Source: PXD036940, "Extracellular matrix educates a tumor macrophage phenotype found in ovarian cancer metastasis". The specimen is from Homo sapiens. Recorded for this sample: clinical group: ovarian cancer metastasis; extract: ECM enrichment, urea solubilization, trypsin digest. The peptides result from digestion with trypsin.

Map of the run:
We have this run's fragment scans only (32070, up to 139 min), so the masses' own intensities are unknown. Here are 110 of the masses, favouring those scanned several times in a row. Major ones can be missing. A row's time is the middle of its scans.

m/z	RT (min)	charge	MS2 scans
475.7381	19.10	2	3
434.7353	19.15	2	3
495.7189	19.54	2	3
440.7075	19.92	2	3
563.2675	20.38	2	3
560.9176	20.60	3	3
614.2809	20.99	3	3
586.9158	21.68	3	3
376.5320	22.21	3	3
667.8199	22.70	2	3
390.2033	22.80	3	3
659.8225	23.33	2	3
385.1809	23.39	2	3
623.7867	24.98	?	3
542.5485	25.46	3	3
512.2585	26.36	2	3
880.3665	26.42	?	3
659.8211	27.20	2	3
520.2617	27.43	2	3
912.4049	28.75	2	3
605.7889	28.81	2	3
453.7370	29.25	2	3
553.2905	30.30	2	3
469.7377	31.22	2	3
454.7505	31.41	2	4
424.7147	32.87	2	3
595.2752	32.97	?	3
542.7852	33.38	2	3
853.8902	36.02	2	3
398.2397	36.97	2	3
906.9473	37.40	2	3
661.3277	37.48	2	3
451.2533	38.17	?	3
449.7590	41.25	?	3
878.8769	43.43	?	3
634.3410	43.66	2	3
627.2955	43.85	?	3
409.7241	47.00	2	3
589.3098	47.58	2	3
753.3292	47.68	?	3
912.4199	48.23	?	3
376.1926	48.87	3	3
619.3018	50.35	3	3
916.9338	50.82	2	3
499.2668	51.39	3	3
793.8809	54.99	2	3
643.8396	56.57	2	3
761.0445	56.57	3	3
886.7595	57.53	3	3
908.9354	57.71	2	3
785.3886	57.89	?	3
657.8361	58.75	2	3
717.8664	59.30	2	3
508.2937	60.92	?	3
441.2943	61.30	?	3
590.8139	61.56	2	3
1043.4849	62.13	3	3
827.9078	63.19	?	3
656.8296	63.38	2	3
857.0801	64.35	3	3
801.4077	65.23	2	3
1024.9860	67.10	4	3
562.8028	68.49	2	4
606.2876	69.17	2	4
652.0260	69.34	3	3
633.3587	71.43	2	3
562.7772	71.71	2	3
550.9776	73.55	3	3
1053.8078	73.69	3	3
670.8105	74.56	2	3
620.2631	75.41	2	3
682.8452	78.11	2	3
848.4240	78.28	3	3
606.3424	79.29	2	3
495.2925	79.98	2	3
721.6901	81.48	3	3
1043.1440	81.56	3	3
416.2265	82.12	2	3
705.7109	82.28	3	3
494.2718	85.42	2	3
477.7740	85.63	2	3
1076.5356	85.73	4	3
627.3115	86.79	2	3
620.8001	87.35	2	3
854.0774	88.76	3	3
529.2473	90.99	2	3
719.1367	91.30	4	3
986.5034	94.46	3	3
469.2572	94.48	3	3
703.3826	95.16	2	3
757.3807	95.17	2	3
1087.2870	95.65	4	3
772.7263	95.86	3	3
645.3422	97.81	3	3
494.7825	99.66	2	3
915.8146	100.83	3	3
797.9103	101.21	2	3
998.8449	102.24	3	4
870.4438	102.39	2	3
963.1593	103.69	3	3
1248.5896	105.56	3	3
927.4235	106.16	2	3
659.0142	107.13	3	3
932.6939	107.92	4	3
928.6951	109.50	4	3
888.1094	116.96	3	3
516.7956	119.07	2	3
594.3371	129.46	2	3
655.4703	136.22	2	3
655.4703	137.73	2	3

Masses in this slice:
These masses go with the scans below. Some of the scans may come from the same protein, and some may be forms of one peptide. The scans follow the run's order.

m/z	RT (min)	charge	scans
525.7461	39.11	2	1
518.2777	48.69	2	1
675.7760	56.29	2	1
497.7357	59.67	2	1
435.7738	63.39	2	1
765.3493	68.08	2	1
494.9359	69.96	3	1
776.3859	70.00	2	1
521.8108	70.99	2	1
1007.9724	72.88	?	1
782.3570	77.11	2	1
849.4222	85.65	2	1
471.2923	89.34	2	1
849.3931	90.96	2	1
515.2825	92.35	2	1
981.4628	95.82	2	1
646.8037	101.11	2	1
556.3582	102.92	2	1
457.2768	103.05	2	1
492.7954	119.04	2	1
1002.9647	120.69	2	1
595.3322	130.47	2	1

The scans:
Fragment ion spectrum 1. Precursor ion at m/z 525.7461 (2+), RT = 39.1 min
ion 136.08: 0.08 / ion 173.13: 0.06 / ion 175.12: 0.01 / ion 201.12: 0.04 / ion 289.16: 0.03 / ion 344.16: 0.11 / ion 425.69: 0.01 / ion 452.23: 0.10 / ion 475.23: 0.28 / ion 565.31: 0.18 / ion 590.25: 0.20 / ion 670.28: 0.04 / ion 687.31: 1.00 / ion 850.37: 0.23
Marked peaks:
- 175.12: y1+
- 289.16: y3+
- 475.23: y5+
- 590.25: y6+
- 687.31: y7+
- 344.16: y7++
- 850.37: y8+
- 425.69: y8++
- 201.12: b2+
- 670.28: y7-NH3+
- 173.13: a2+
- 136.08: Imm-Y
Putative peptide: SLYPDGEGGR, probability 99%

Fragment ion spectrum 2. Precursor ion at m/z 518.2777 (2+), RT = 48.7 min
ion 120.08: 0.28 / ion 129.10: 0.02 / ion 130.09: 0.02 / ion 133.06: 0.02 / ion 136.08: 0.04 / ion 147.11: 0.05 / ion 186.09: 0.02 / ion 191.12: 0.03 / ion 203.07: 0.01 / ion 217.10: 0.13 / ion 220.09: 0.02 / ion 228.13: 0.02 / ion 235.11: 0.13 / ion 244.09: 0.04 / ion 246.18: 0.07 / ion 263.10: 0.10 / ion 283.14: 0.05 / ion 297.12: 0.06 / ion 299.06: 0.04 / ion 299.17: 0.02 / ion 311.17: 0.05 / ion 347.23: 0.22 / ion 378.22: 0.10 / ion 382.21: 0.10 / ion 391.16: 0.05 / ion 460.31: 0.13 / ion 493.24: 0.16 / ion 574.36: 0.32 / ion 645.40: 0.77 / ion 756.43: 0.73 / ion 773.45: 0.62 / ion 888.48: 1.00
Marked peaks:
- 147.11: y1+
- 246.18: y2+
- 347.23: y3+
- 460.31: y4+
- 574.36: y5+
- 645.40: y6+
- 773.45: y7+
- 888.48: y8+
- 263.10: b2+
- 391.16: b3+
- 129.10: y1-H2O+
- 130.09: y1-NH3+
- 756.43: y7-NH3+
- 378.22: y7-H2O++
- 235.11: a2+
- 186.09: AN internal
- 228.13: NL internal
- 244.09: DQ internal
- 299.17: ANL internal
- 120.08: Imm-F
Putative peptide: FDQANLTVK, probability 99%

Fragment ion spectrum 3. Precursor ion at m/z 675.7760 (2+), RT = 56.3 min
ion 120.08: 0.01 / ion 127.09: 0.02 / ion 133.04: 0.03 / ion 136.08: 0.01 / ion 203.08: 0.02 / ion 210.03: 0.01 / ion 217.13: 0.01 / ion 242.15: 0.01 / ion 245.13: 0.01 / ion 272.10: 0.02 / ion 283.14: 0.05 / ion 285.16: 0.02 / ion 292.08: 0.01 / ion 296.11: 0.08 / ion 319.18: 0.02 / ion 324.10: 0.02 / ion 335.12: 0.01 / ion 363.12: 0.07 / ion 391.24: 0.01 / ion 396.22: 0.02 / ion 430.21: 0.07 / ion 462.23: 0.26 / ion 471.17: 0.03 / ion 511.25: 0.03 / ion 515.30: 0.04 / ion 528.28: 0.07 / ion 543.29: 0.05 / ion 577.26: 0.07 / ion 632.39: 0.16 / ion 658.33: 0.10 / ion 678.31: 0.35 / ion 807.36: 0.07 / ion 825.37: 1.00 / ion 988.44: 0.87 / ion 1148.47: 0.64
Marked peaks:
- 462.23: y4+
- 577.26: y5+
- 678.31: y6+
- 825.37: y7+
- 988.44: y8+
- 1148.47: y9+
- 203.08: b2+
- 363.12: b3+
- 807.36: y7-H2O+
- 335.12: a3+
- 292.08: MC(cam) internal
- 296.11: C(cam)Y-CO internal
- 324.10: C(cam)Y internal
- 471.17: C(cam)YF internal
- 120.08: Imm-F
- 133.04: Imm-C(cam)
- 136.08: Imm-Y
Putative peptide: AMC(cam)YFTN(deam)GTER, probability 99%

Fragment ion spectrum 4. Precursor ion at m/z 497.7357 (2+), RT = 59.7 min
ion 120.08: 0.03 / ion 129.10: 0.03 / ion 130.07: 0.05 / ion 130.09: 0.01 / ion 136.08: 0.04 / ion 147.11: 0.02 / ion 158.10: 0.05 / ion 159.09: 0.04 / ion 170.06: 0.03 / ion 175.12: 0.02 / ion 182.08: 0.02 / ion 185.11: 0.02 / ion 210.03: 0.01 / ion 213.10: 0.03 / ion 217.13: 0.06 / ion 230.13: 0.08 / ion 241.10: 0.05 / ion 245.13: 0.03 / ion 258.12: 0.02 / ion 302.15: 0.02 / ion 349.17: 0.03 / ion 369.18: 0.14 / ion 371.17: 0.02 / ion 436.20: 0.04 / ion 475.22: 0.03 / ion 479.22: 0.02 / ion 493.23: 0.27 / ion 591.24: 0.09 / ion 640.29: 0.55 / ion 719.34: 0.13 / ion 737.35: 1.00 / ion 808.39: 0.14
Marked peaks:
- 147.11: y1+
- 349.17: y3+
- 436.20: y4+
- 493.23: y5+
- 640.29: y6+
- 737.35: y7+
- 369.18: y7++
- 808.39: y8+
- 258.12: b2+
- 129.10: y1-H2O+
- 130.09: y1-NH3+
- 475.22: y5-H2O+
- 719.34: y7-H2O+
- 230.13: a2+
- 217.13: PF-CO internal
- 245.13: PF internal
- 302.15: PFG internal
- 591.24: PFGSSD internal
- 120.08: Imm-F
- 159.09: Imm-W
Putative peptide: WAPFGSSDK, probability 99%

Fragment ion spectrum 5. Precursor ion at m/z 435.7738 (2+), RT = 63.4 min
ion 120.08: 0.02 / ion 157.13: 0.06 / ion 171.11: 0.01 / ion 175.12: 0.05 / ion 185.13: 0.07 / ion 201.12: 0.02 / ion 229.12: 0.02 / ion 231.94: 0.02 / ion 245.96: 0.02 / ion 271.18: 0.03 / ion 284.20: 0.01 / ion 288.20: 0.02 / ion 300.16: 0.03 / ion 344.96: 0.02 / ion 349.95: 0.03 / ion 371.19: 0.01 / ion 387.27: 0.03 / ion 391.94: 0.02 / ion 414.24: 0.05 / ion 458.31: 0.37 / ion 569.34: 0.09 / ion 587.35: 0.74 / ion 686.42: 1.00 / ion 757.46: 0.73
Marked peaks:
- 175.12: y1+
- 288.20: y2+
- 387.27: y3+
- 458.31: y4+
- 587.35: y5+
- 686.42: y6+
- 757.46: y7+
- 185.13: b2+
- 284.20: b3+
- 271.18: y2-NH3+
- 569.34: y5-H2O+
- 157.13: a2+
- 171.11: AV internal
- 201.12: VE-CO internal
- 229.12: VE internal
- 300.16: AVE internal
- 371.19: AVEA internal
Putative peptide: LAVEAVLR, probability 99%

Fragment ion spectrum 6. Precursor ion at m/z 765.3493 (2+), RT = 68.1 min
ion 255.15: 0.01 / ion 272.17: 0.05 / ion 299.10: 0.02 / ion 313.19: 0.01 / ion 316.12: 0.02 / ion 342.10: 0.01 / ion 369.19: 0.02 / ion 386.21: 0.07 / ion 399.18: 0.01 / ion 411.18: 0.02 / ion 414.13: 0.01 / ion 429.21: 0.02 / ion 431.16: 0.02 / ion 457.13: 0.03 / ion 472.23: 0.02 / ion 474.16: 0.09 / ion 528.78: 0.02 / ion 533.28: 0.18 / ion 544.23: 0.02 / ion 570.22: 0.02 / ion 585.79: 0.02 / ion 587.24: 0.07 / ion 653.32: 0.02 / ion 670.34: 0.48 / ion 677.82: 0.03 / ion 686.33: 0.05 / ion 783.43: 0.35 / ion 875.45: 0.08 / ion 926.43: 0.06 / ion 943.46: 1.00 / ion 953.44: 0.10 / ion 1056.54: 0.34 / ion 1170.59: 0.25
Marked peaks:
- 272.17: y2+
- 386.21: y3+
- 533.28: y4+
- 670.34: y5+
- 783.43: y6+
- 943.46: y7+
- 472.23: y7++
- 1056.54: y8+
- 528.78: y8++
- 1170.59: y9+
- 585.79: y9++
- 686.33: y11++
- 474.16: b4+
- 587.24: b5+
- 255.15: y2-NH3+
- 369.19: y3-NH3+
- 653.32: y5-NH3+
- 926.43: y7-NH3+
- 677.82: y11-NH3++
- 342.10: b3-H2O+
- 457.13: b4-NH3+
- 570.22: b5-NH3+
- 316.12: SNN internal
- 399.18: HFN internal
- 411.18: C(cam)LH internal
- 429.21: SNNL internal
Putative peptide: (carb)-DSNNLC(cam)LHFNPR, probability 85%; else other, probability 15%

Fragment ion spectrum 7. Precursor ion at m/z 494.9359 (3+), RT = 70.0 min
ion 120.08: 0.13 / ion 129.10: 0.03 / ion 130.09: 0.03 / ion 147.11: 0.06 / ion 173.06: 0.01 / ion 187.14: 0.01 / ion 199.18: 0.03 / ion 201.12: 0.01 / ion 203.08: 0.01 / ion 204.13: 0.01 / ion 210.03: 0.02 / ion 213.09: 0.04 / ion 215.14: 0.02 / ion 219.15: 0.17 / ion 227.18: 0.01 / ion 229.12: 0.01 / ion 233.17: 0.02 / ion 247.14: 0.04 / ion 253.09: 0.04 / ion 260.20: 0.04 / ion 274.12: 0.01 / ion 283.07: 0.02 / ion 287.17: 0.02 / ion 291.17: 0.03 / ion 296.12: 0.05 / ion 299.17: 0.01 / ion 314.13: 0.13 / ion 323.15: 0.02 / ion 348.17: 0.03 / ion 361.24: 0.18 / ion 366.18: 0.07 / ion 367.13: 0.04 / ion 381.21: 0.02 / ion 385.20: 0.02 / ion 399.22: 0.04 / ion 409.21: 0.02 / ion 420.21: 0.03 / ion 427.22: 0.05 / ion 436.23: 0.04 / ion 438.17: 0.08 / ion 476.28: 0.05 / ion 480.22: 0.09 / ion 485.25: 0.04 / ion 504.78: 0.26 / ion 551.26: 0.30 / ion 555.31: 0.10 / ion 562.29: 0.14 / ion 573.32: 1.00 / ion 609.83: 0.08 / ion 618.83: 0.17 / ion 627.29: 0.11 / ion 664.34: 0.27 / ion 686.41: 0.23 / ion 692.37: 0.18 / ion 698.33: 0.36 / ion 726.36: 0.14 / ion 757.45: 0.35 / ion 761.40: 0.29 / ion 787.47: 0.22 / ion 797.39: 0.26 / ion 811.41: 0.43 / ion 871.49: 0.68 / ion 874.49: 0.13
Marked peaks:
- 147.11: y1+
- 260.20: y2+
- 361.24: y3+
- 476.28: y4+
- 573.32: y5+
- 287.17: y5++
- 686.41: y6+
- 757.45: y7+
- 871.49: y8+
- 504.78: y9++
- 562.29: y10++
- 618.83: y11++
- 692.37: y12++
- 247.14: b2+
- 726.36: b6+
- 797.39: b7+
- 129.10: y1-H2O+
- 130.09: y1-NH3+
- 555.31: y5-H2O+
- 609.83: y11-H2O++
- 219.15: a2+
- 187.14: TL-CO internal
- 201.12: LD-CO internal
- 213.09: PD internal
- 215.14: TL internal
- 229.12: LD internal
- 253.09: DH internal
- 296.12: PDT-H2O internal
- 299.17: NAL internal
- 314.13: PDT internal
- 323.15: HNA internal
- 366.18: LDH internal
- 367.13: DHN internal
- 427.22: LPDT internal
- 436.23: HNAL internal
- 438.17: DHNA internal
- 480.22: LDHN internal
- 120.08: Imm-F
Putative peptide: VFLDHNALPDTLK, probability 99%
Probable co-eluting peptide: ILDLIESGK [z=2] - y2+ 204.13, b2+ 227.18, y3+ 291.17, y4+ 420.21, y7+ 761.40, y8+ 874.49

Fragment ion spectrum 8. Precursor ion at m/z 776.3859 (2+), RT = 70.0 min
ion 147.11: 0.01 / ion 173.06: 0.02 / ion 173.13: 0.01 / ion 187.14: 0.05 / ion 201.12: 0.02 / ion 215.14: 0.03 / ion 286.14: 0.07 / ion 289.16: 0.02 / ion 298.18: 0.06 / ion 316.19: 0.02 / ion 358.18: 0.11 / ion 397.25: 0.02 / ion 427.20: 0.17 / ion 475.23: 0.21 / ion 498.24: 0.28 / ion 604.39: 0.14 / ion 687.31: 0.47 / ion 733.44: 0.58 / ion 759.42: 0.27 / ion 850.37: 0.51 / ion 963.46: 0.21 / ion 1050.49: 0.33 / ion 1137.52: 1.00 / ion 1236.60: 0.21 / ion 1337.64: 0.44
Relative to scan 1, the neutral mass is about 501.28 Da heavier. Recurring here: that scan's y3+, y5+, y7+ and y8+.
Marked peaks:
- 289.16: y3+
- 475.23: y5+
- 687.31: y7+
- 850.37: y8+
- 963.46: y9+
- 1050.49: y10+
- 1137.52: y11+
- 1236.60: y12+
- 1337.64: y13+
- 215.14: b2+
- 316.19: b3+
- 298.18: b3-H2O+
- 397.25: b4-H2O+
- 187.14: a2+
- 173.06: DG internal
- 173.13: TV-CO internal
- 201.12: TV internal
Putative peptide: TITVSSLYPDGEGGR, probability 99%

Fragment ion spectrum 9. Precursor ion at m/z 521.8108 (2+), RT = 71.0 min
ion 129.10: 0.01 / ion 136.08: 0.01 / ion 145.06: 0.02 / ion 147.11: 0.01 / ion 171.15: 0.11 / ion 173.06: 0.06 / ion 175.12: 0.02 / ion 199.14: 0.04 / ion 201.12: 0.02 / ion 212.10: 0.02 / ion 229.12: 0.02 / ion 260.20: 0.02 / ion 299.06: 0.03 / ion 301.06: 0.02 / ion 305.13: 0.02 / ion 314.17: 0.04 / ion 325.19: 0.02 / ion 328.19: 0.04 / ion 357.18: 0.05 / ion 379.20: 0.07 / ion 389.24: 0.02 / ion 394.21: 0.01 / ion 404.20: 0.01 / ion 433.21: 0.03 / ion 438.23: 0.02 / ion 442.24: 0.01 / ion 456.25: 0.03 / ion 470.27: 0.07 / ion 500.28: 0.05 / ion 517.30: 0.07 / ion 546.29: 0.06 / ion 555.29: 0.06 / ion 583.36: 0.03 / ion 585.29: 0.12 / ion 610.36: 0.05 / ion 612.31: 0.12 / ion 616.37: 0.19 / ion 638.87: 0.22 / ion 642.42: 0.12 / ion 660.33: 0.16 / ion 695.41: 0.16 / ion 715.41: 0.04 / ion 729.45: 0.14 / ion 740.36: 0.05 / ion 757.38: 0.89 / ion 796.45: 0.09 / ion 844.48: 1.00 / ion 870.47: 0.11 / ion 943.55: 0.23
Marked peaks:
- 147.11: y1+
- 260.20: y2+
- 389.24: y3+
- 517.30: y4+
- 616.37: y5+
- 729.45: y6+
- 844.48: y7+
- 943.55: y8+
- 199.14: b2+
- 314.17: b3+
- 129.10: y1-H2O+
- 500.28: y4-NH3+
- 171.15: a2+
- 328.19: VDI internal
- 357.18: VQE internal
- 456.25: DIVQ internal
Putative peptide: VVDIVQELK, probability 99%

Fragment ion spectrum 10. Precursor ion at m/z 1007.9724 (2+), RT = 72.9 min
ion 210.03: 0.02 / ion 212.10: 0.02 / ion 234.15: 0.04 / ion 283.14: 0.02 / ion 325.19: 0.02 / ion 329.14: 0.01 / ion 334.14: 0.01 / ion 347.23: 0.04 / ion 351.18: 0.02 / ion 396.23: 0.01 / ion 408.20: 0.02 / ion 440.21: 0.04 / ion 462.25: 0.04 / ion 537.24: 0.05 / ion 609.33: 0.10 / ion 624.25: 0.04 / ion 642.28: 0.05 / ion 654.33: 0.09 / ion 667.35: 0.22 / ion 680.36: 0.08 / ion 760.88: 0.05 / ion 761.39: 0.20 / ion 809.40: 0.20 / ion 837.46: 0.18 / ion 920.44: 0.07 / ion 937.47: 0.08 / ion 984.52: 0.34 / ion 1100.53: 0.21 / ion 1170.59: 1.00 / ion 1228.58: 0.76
Marked peaks:
- 234.15: y2+
- 347.23: y3+
- 462.25: y4+
- 609.33: y5+
- 680.36: y6+
- 809.40: y7+
- 937.47: y8+
- 1100.53: y9+
- 1228.58: y11+
- 920.44: y8-NH3+
- 212.10: b2-H2O+
- 325.19: b3-H2O+
- 440.21: b4-H2O+
- 642.28: b6-NH3+
- 329.14: QEA internal
- 334.14: AFD internal
Putative peptide: QTIDNSQGAYQEAFDISK, probability 99%

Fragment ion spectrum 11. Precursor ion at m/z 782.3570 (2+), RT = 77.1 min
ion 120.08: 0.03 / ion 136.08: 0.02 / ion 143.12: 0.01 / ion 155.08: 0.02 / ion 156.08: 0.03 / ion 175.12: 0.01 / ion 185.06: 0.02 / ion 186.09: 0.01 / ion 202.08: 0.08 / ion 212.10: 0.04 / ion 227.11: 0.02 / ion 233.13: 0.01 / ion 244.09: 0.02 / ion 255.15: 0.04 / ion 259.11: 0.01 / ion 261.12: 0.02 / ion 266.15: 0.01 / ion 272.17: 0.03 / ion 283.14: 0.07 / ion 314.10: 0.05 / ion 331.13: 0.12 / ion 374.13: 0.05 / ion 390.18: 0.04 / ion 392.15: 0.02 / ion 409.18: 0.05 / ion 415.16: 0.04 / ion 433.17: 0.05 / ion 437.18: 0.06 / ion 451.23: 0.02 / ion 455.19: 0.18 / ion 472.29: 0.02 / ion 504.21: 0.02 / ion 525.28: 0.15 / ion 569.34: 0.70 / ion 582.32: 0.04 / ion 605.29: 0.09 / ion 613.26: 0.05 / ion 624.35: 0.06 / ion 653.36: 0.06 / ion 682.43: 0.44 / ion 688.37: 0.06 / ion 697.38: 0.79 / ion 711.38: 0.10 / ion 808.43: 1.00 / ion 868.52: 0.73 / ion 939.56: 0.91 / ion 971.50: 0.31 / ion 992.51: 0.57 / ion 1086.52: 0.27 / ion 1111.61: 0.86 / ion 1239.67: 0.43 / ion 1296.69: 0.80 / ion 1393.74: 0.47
Marked peaks:
- 156.08: y1+
- 227.11: y2+
- 525.28: y5+
- 624.35: y6+
- 711.38: y7+
- 808.43: y8+
- 971.50: y9+
- 1086.52: y10+
- 202.08: b2+
- 331.13: b3+
- 451.23: y4-NH3+
- 185.06: b2-NH3+
- 314.10: b3-NH3+
- 374.13: EFD-H2O internal
- 392.15: EFD internal
- 582.32: PSVGQL internal
- 120.08: Imm-F
- 136.08: Imm-Y
Putative peptide: SNEFDYPSVGQLAH, probability 99%

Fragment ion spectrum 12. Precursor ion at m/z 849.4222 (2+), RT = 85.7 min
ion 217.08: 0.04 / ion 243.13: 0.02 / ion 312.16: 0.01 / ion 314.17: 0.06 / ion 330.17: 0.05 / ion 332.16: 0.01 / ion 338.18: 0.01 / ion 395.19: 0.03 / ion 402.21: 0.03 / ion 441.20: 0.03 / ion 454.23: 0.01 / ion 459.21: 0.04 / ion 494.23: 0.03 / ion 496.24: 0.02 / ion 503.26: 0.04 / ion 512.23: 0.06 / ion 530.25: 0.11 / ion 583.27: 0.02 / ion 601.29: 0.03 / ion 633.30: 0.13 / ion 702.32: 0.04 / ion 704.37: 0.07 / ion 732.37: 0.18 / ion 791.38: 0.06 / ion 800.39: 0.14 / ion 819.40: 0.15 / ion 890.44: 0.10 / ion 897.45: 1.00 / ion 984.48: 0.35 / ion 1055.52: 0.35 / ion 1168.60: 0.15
Marked peaks:
- 402.21: y3+
- 503.26: y4+
- 800.39: y7+
- 897.45: y8+
- 984.48: y9+
- 1055.52: y10+
- 1168.60: y11+
- 217.08: b2+
- 330.17: b3+
- 459.21: b4+
- 530.25: b5+
- 312.16: b3-H2O+
- 441.20: b4-H2O+
- 512.23: b5-H2O+
- 243.13: EL internal
- 314.17: LEA internal
- 338.18: THV internal
- 395.19: PPAE internal
- 496.24: PPAET internal
- 633.30: PPAETH internal
Putative peptide: SELEAIASPPAETHVF, probability 99%

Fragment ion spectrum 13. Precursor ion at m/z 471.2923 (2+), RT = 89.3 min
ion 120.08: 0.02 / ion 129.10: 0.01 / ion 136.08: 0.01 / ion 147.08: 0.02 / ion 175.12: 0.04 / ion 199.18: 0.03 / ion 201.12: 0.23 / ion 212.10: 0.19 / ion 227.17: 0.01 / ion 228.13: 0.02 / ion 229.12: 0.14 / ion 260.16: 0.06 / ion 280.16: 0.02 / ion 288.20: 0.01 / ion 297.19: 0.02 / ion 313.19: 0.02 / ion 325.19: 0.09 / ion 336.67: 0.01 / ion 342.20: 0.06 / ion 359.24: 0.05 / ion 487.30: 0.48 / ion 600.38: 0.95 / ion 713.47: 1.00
Marked peaks:
- 175.12: y1+
- 288.20: y2+
- 359.24: y3+
- 487.30: y4+
- 600.38: y5+
- 713.47: y6+
- 229.12: b2+
- 342.20: b3+
- 201.12: a2+
- 199.18: LL-CO internal
- 227.17: LL internal
- 313.19: LQA internal
Putative peptide: DLLLQALR, probability 99%

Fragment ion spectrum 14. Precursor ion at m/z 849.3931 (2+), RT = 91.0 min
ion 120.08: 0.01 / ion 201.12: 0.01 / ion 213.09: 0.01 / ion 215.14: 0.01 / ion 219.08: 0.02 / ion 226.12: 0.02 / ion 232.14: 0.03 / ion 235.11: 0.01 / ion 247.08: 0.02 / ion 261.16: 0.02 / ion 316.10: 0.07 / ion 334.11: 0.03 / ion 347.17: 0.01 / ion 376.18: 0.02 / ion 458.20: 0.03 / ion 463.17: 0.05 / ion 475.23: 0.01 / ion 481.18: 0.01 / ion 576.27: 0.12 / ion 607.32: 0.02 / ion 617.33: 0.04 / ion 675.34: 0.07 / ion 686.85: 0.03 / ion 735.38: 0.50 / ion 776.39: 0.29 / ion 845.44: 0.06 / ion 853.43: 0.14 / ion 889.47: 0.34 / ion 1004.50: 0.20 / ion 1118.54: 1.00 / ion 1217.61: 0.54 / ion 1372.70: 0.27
Marked peaks:
- 232.14: y2+
- 347.17: y3+
- 475.23: y4+
- 576.27: y5+
- 675.34: y6+
- 776.39: y7+
- 889.47: y8+
- 1004.50: y9+
- 1118.54: y10+
- 1217.61: y11+
- 247.08: b2+
- 334.11: b3+
- 481.18: b4+
- 458.20: y4-NH3+
- 316.10: b3-H2O+
- 463.17: b4-H2O+
- 219.08: a2+
- 201.12: TV internal
- 215.14: LT internal
- 235.11: SF internal
- 120.08: Imm-F
Putative peptide: N(deam)MSFVNDLTVTQDGR, probability 99%

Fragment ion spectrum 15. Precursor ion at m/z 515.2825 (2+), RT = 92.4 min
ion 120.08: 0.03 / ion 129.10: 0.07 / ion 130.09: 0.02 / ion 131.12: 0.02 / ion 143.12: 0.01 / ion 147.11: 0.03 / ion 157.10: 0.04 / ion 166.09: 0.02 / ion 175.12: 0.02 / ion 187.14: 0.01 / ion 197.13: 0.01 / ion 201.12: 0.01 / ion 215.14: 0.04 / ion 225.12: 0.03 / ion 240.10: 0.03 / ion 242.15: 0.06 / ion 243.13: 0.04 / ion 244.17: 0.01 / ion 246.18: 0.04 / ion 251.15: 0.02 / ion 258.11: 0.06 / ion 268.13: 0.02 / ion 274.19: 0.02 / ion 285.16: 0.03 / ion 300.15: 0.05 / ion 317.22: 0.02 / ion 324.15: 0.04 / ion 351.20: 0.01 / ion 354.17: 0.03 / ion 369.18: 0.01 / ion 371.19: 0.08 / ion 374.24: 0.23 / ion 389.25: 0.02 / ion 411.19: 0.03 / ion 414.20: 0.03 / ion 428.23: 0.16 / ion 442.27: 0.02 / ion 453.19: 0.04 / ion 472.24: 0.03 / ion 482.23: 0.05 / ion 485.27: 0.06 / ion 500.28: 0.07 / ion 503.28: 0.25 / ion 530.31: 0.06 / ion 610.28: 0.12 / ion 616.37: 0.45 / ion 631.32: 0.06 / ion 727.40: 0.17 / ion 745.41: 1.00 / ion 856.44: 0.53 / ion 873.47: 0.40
Marked peaks:
- 147.11: y1+
- 246.18: y2+
- 317.22: y3+
- 374.24: y4+
- 503.28: y5+
- 616.37: y6+
- 745.41: y7+
- 873.47: y8+
- 157.10: b1+
- 285.16: b2+
- 414.20: b3+
- 130.09: y1-NH3+
- 485.27: y5-H2O+
- 727.40: y7-H2O+
- 856.44: y8-NH3+
- 428.23: y8-H2O++
- 268.13: b2-NH3+
- 129.10: a1+
- 215.14: EL-CO internal
- 225.12: EL-H2O internal
- 240.10: QE-H2O internal
- 243.13: EL internal
- 258.11: QE internal
- 300.15: LEG internal
- 371.19: QEL internal
Putative peptide: (carb)-LQELEGAVK, probability 90%

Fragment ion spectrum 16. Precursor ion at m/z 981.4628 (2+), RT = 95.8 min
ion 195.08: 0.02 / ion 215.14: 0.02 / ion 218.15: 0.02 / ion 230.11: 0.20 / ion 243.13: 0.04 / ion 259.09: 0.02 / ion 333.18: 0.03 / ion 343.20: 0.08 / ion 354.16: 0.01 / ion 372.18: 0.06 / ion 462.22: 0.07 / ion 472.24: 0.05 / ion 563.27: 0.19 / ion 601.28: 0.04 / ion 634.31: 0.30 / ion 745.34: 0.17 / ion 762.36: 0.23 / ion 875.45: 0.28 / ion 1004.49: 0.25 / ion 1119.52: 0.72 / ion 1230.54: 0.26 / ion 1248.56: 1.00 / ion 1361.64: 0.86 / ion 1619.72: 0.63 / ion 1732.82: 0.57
Marked peaks:
- 218.15: y2+
- 333.18: y3+
- 462.22: y4+
- 563.27: y5+
- 634.31: y6+
- 762.36: y7+
- 875.45: y8+
- 1004.49: y9+
- 1119.52: y10+
- 1248.56: y11+
- 1361.64: y12+
- 1619.72: y14+
- 1732.82: y15+
- 230.11: b2+
- 343.20: b3+
- 472.24: b4+
- 601.28: b5+
- 745.34: y7-NH3+
- 1230.54: y11-H2O+
- 215.14: LE-CO internal
- 243.13: LE internal
- 259.09: EE internal
- 354.16: LEE-H2O internal
- 372.18: LEE internal
Putative peptide: TQLEELEDELQATEDAK, probability 99%

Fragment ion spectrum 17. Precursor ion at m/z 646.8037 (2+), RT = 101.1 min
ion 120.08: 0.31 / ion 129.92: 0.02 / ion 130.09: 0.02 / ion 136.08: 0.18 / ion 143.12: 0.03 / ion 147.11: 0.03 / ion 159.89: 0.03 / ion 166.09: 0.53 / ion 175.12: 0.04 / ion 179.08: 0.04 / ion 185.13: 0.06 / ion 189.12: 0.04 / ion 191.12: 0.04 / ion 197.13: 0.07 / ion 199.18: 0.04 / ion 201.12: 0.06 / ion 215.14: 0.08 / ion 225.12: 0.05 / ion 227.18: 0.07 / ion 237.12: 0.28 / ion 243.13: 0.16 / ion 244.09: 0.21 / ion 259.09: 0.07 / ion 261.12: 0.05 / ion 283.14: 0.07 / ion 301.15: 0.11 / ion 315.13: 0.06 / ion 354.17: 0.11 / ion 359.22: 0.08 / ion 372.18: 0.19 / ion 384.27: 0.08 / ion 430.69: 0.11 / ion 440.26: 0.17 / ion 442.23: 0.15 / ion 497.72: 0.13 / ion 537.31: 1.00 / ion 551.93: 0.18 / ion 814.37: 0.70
Marked peaks: no ion series assigned
Putative peptide: unidentified

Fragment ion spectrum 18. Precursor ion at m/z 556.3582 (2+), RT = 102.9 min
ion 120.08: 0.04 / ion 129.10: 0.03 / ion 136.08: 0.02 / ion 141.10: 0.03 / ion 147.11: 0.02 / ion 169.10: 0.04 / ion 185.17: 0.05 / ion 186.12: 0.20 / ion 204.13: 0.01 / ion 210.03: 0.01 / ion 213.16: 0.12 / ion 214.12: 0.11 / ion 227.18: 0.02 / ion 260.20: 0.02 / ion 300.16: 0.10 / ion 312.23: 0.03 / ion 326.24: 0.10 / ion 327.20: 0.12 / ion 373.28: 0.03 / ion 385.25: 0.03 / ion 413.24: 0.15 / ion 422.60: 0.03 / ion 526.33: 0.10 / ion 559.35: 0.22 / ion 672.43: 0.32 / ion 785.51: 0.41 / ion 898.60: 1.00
Marked peaks:
- 147.11: y1+
- 260.20: y2+
- 373.28: y3+
- 559.35: y5+
- 672.43: y6+
- 785.51: y7+
- 898.60: y8+
- 214.12: b2+
- 327.20: b3+
- 129.10: y1-H2O+
- 186.12: a2+
- 185.17: VL-CO internal
- 213.16: VL internal
- 227.18: LI internal
- 300.16: IGE internal
- 326.24: VLI internal
- 413.24: IIGE internal
Putative peptide: NVLIIGELLK, probability 99%

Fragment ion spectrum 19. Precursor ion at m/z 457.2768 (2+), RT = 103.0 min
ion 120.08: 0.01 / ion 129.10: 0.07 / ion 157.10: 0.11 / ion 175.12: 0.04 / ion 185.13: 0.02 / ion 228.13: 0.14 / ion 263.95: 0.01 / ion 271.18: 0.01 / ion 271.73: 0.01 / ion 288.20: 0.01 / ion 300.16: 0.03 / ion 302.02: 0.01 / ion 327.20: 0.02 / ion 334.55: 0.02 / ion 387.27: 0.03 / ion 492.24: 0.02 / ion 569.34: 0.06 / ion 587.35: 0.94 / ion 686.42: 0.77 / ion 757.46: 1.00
Relative to scan 5, this peptide measures about 43.01 Da heavier. The peaks in common include that scan's y1+, y2+, y3+, y5+, y6+ and y7+. Shifted by that mass: that scan's b2+ to 228.13, b3+ to 327.20.
Marked peaks:
- 175.12: y1+
- 288.20: y2+
- 387.27: y3+
- 587.35: y5+
- 686.42: y6+
- 757.46: y7+
- 157.10: b1+
- 228.13: b2+
- 327.20: b3+
- 271.18: y2-NH3+
- 569.34: y5-H2O+
- 129.10: a1+
- 300.16: AVE internal
Putative peptide: (carb)-LAVEAVLR, probability 85%; else other, probability 15%

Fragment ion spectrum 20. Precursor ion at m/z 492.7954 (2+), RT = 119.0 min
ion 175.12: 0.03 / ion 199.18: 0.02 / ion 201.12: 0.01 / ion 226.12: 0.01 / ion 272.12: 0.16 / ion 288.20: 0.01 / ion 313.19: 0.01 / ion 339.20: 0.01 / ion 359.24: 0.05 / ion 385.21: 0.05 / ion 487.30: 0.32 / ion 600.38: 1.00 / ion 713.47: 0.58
Relative to scan 13, the neutral mass is about 43.01 Da heavier. The peaks in common include scan 13's y1+, y2+, y3+, y4+, y5+ and y6+. Moved by the same mass: scan 13's b2+ to 272.12, b3+ to 385.21.
Marked peaks:
- 175.12: y1+
- 288.20: y2+
- 359.24: y3+
- 487.30: y4+
- 600.38: y5+
- 713.47: y6+
- 272.12: b2+
- 385.21: b3+
- 313.19: LQA internal
Putative peptide: (carb)-DLLLQALR, probability 85%; else other, probability 15%

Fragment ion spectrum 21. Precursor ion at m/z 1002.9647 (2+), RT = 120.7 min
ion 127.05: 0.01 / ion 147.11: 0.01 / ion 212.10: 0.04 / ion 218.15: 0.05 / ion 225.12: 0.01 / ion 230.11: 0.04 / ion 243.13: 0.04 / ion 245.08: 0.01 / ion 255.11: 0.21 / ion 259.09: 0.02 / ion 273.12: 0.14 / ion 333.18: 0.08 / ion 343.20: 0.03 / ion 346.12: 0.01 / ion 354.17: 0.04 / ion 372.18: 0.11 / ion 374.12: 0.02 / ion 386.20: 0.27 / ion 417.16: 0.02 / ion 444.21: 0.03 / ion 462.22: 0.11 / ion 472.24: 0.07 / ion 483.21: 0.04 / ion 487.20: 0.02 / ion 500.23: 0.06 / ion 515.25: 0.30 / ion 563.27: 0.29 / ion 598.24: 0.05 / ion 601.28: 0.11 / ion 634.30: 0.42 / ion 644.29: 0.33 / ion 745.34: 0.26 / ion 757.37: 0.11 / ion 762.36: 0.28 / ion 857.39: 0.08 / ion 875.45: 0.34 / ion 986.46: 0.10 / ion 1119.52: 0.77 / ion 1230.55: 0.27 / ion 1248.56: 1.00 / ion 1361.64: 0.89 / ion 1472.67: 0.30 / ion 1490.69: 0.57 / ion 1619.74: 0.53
Relative to scan 16, this peptide measures about 43.00 Da heavier. The peaks in common include scan 16's y5+, y6+, y7+, y8+, y10+, y11+, y12+ and y14+. Shifted by that mass: that scan's b2+ to 273.12, b3+ to 386.20, b4+ to 515.25, b5+ to 644.29.
Marked peaks:
- 147.11: y1+
- 218.15: y2+
- 333.18: y3+
- 462.22: y4+
- 563.27: y5+
- 634.30: y6+
- 762.36: y7+
- 875.45: y8+
- 1119.52: y10+
- 1248.56: y11+
- 1361.64: y12+
- 1490.69: y13+
- 1619.74: y14+
- 273.12: b2+
- 386.20: b3+
- 515.25: b4+
- 644.29: b5+
- 757.37: b6+
- 444.21: y4-H2O+
- 745.34: y7-NH3+
- 1230.55: y11-H2O+
- 1472.67: y13-H2O+
- 255.11: b2-H2O+
- 225.12: LE-H2O internal
- 243.13: LE internal
- 245.08: ED internal
- 259.09: EE internal
- 346.12: TED internal
- 354.17: LEE-H2O internal
- 372.18: LEE internal
- 374.12: EDE internal
- 417.16: ATED internal
- 487.20: ELED internal
- 500.23: QLEE internal
Putative peptide: (carb)-TQLEELEDELQATEDAK, probability 90%

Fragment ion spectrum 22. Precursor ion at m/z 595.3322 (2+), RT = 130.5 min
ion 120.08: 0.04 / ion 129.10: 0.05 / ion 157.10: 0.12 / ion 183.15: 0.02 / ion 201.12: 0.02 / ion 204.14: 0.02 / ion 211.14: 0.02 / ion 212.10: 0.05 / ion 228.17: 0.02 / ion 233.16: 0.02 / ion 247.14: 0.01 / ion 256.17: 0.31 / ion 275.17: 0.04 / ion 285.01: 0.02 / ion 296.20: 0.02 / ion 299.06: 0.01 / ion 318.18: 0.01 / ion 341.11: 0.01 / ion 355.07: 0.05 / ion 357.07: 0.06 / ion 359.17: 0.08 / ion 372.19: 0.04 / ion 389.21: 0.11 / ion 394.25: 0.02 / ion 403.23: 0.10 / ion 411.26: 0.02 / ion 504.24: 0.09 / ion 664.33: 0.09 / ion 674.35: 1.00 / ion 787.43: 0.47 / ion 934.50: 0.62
Marked peaks:
- 204.14: y2+
- 275.17: y3+
- 389.21: y4+
- 504.24: y5+
- 674.35: y7+
- 787.43: y8+
- 934.50: y9+
- 157.10: b1+
- 256.17: b2+
- 403.23: b3+
- 372.19: y4-NH3+
- 129.10: a1+
- 228.17: a2+
- 247.14: VF internal
- 318.18: FLG internal
- 120.08: Imm-F
Putative peptide: (carb)-LVFLGLDNAGK, probability 85%; else other, probability 15%

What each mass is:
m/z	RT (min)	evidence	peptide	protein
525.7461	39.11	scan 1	SLYPDGEGGR	COL12A1
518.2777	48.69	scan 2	FDQANLTVK	LGALS1
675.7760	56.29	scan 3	AMC(cam)YFTN(deam)GTER	HLA-DQB1
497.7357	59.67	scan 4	WAPFGSSDK	COL12A1
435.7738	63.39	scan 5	LAVEAVLR	CCT2
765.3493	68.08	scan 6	(carb)-DSNNLC(cam)LHFNPR	LGALS1
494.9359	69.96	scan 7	VFLDHNALPDTLK	ITGB2
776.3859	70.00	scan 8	TITVSSLYPDGEGGR	COL12A1
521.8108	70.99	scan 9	VVDIVQELK	PDXK
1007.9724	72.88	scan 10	QTIDNSQGAYQEAFDISK	YWHAQ
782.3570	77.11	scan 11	SNEFDYPSVGQLAH	ITGB2
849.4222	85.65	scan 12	SELEAIASPPAETHVF	COL12A1
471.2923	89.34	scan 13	DLLLQALR	PYCARD
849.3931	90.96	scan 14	N(deam)MSFVNDLTVTQDGR	APMAP
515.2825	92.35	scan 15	(carb)-LQELEGAVK	MYH10
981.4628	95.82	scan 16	TQLEELEDELQATEDAK	MYH9 (or a close relative)
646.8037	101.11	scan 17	unknown	-
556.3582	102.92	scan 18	NVLIIGELLK	CCT6A (or a close relative)
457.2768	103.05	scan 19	(carb)-LAVEAVLR	CCT2
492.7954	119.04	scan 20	(carb)-DLLLQALR	PYCARD
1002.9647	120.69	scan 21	(carb)-TQLEELEDELQATEDAK	MYH9 (or a close relative)
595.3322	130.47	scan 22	(carb)-LVFLGLDNAGK	SAR1A (or a close relative)

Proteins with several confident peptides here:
- Scans 1, 4, 8 and 12: 4 peptides of Collagen alpha-1(XII) chain (COL12A1, Q99715). These scans cover residues 582-597, 1689-1697 and 1820-1834 of its 3063 residues.
- Scans 2 and 6: 2 peptides of Galectin-1 (LGALS1, P09382). These scans cover residues 38-49 and 92-100 of its 135 residues.
- Scans 7 and 11: 2 peptides of Integrin beta-2 (ITGB2, P05107). These scans cover residues 296-309 and 367-379 of its 769 residues.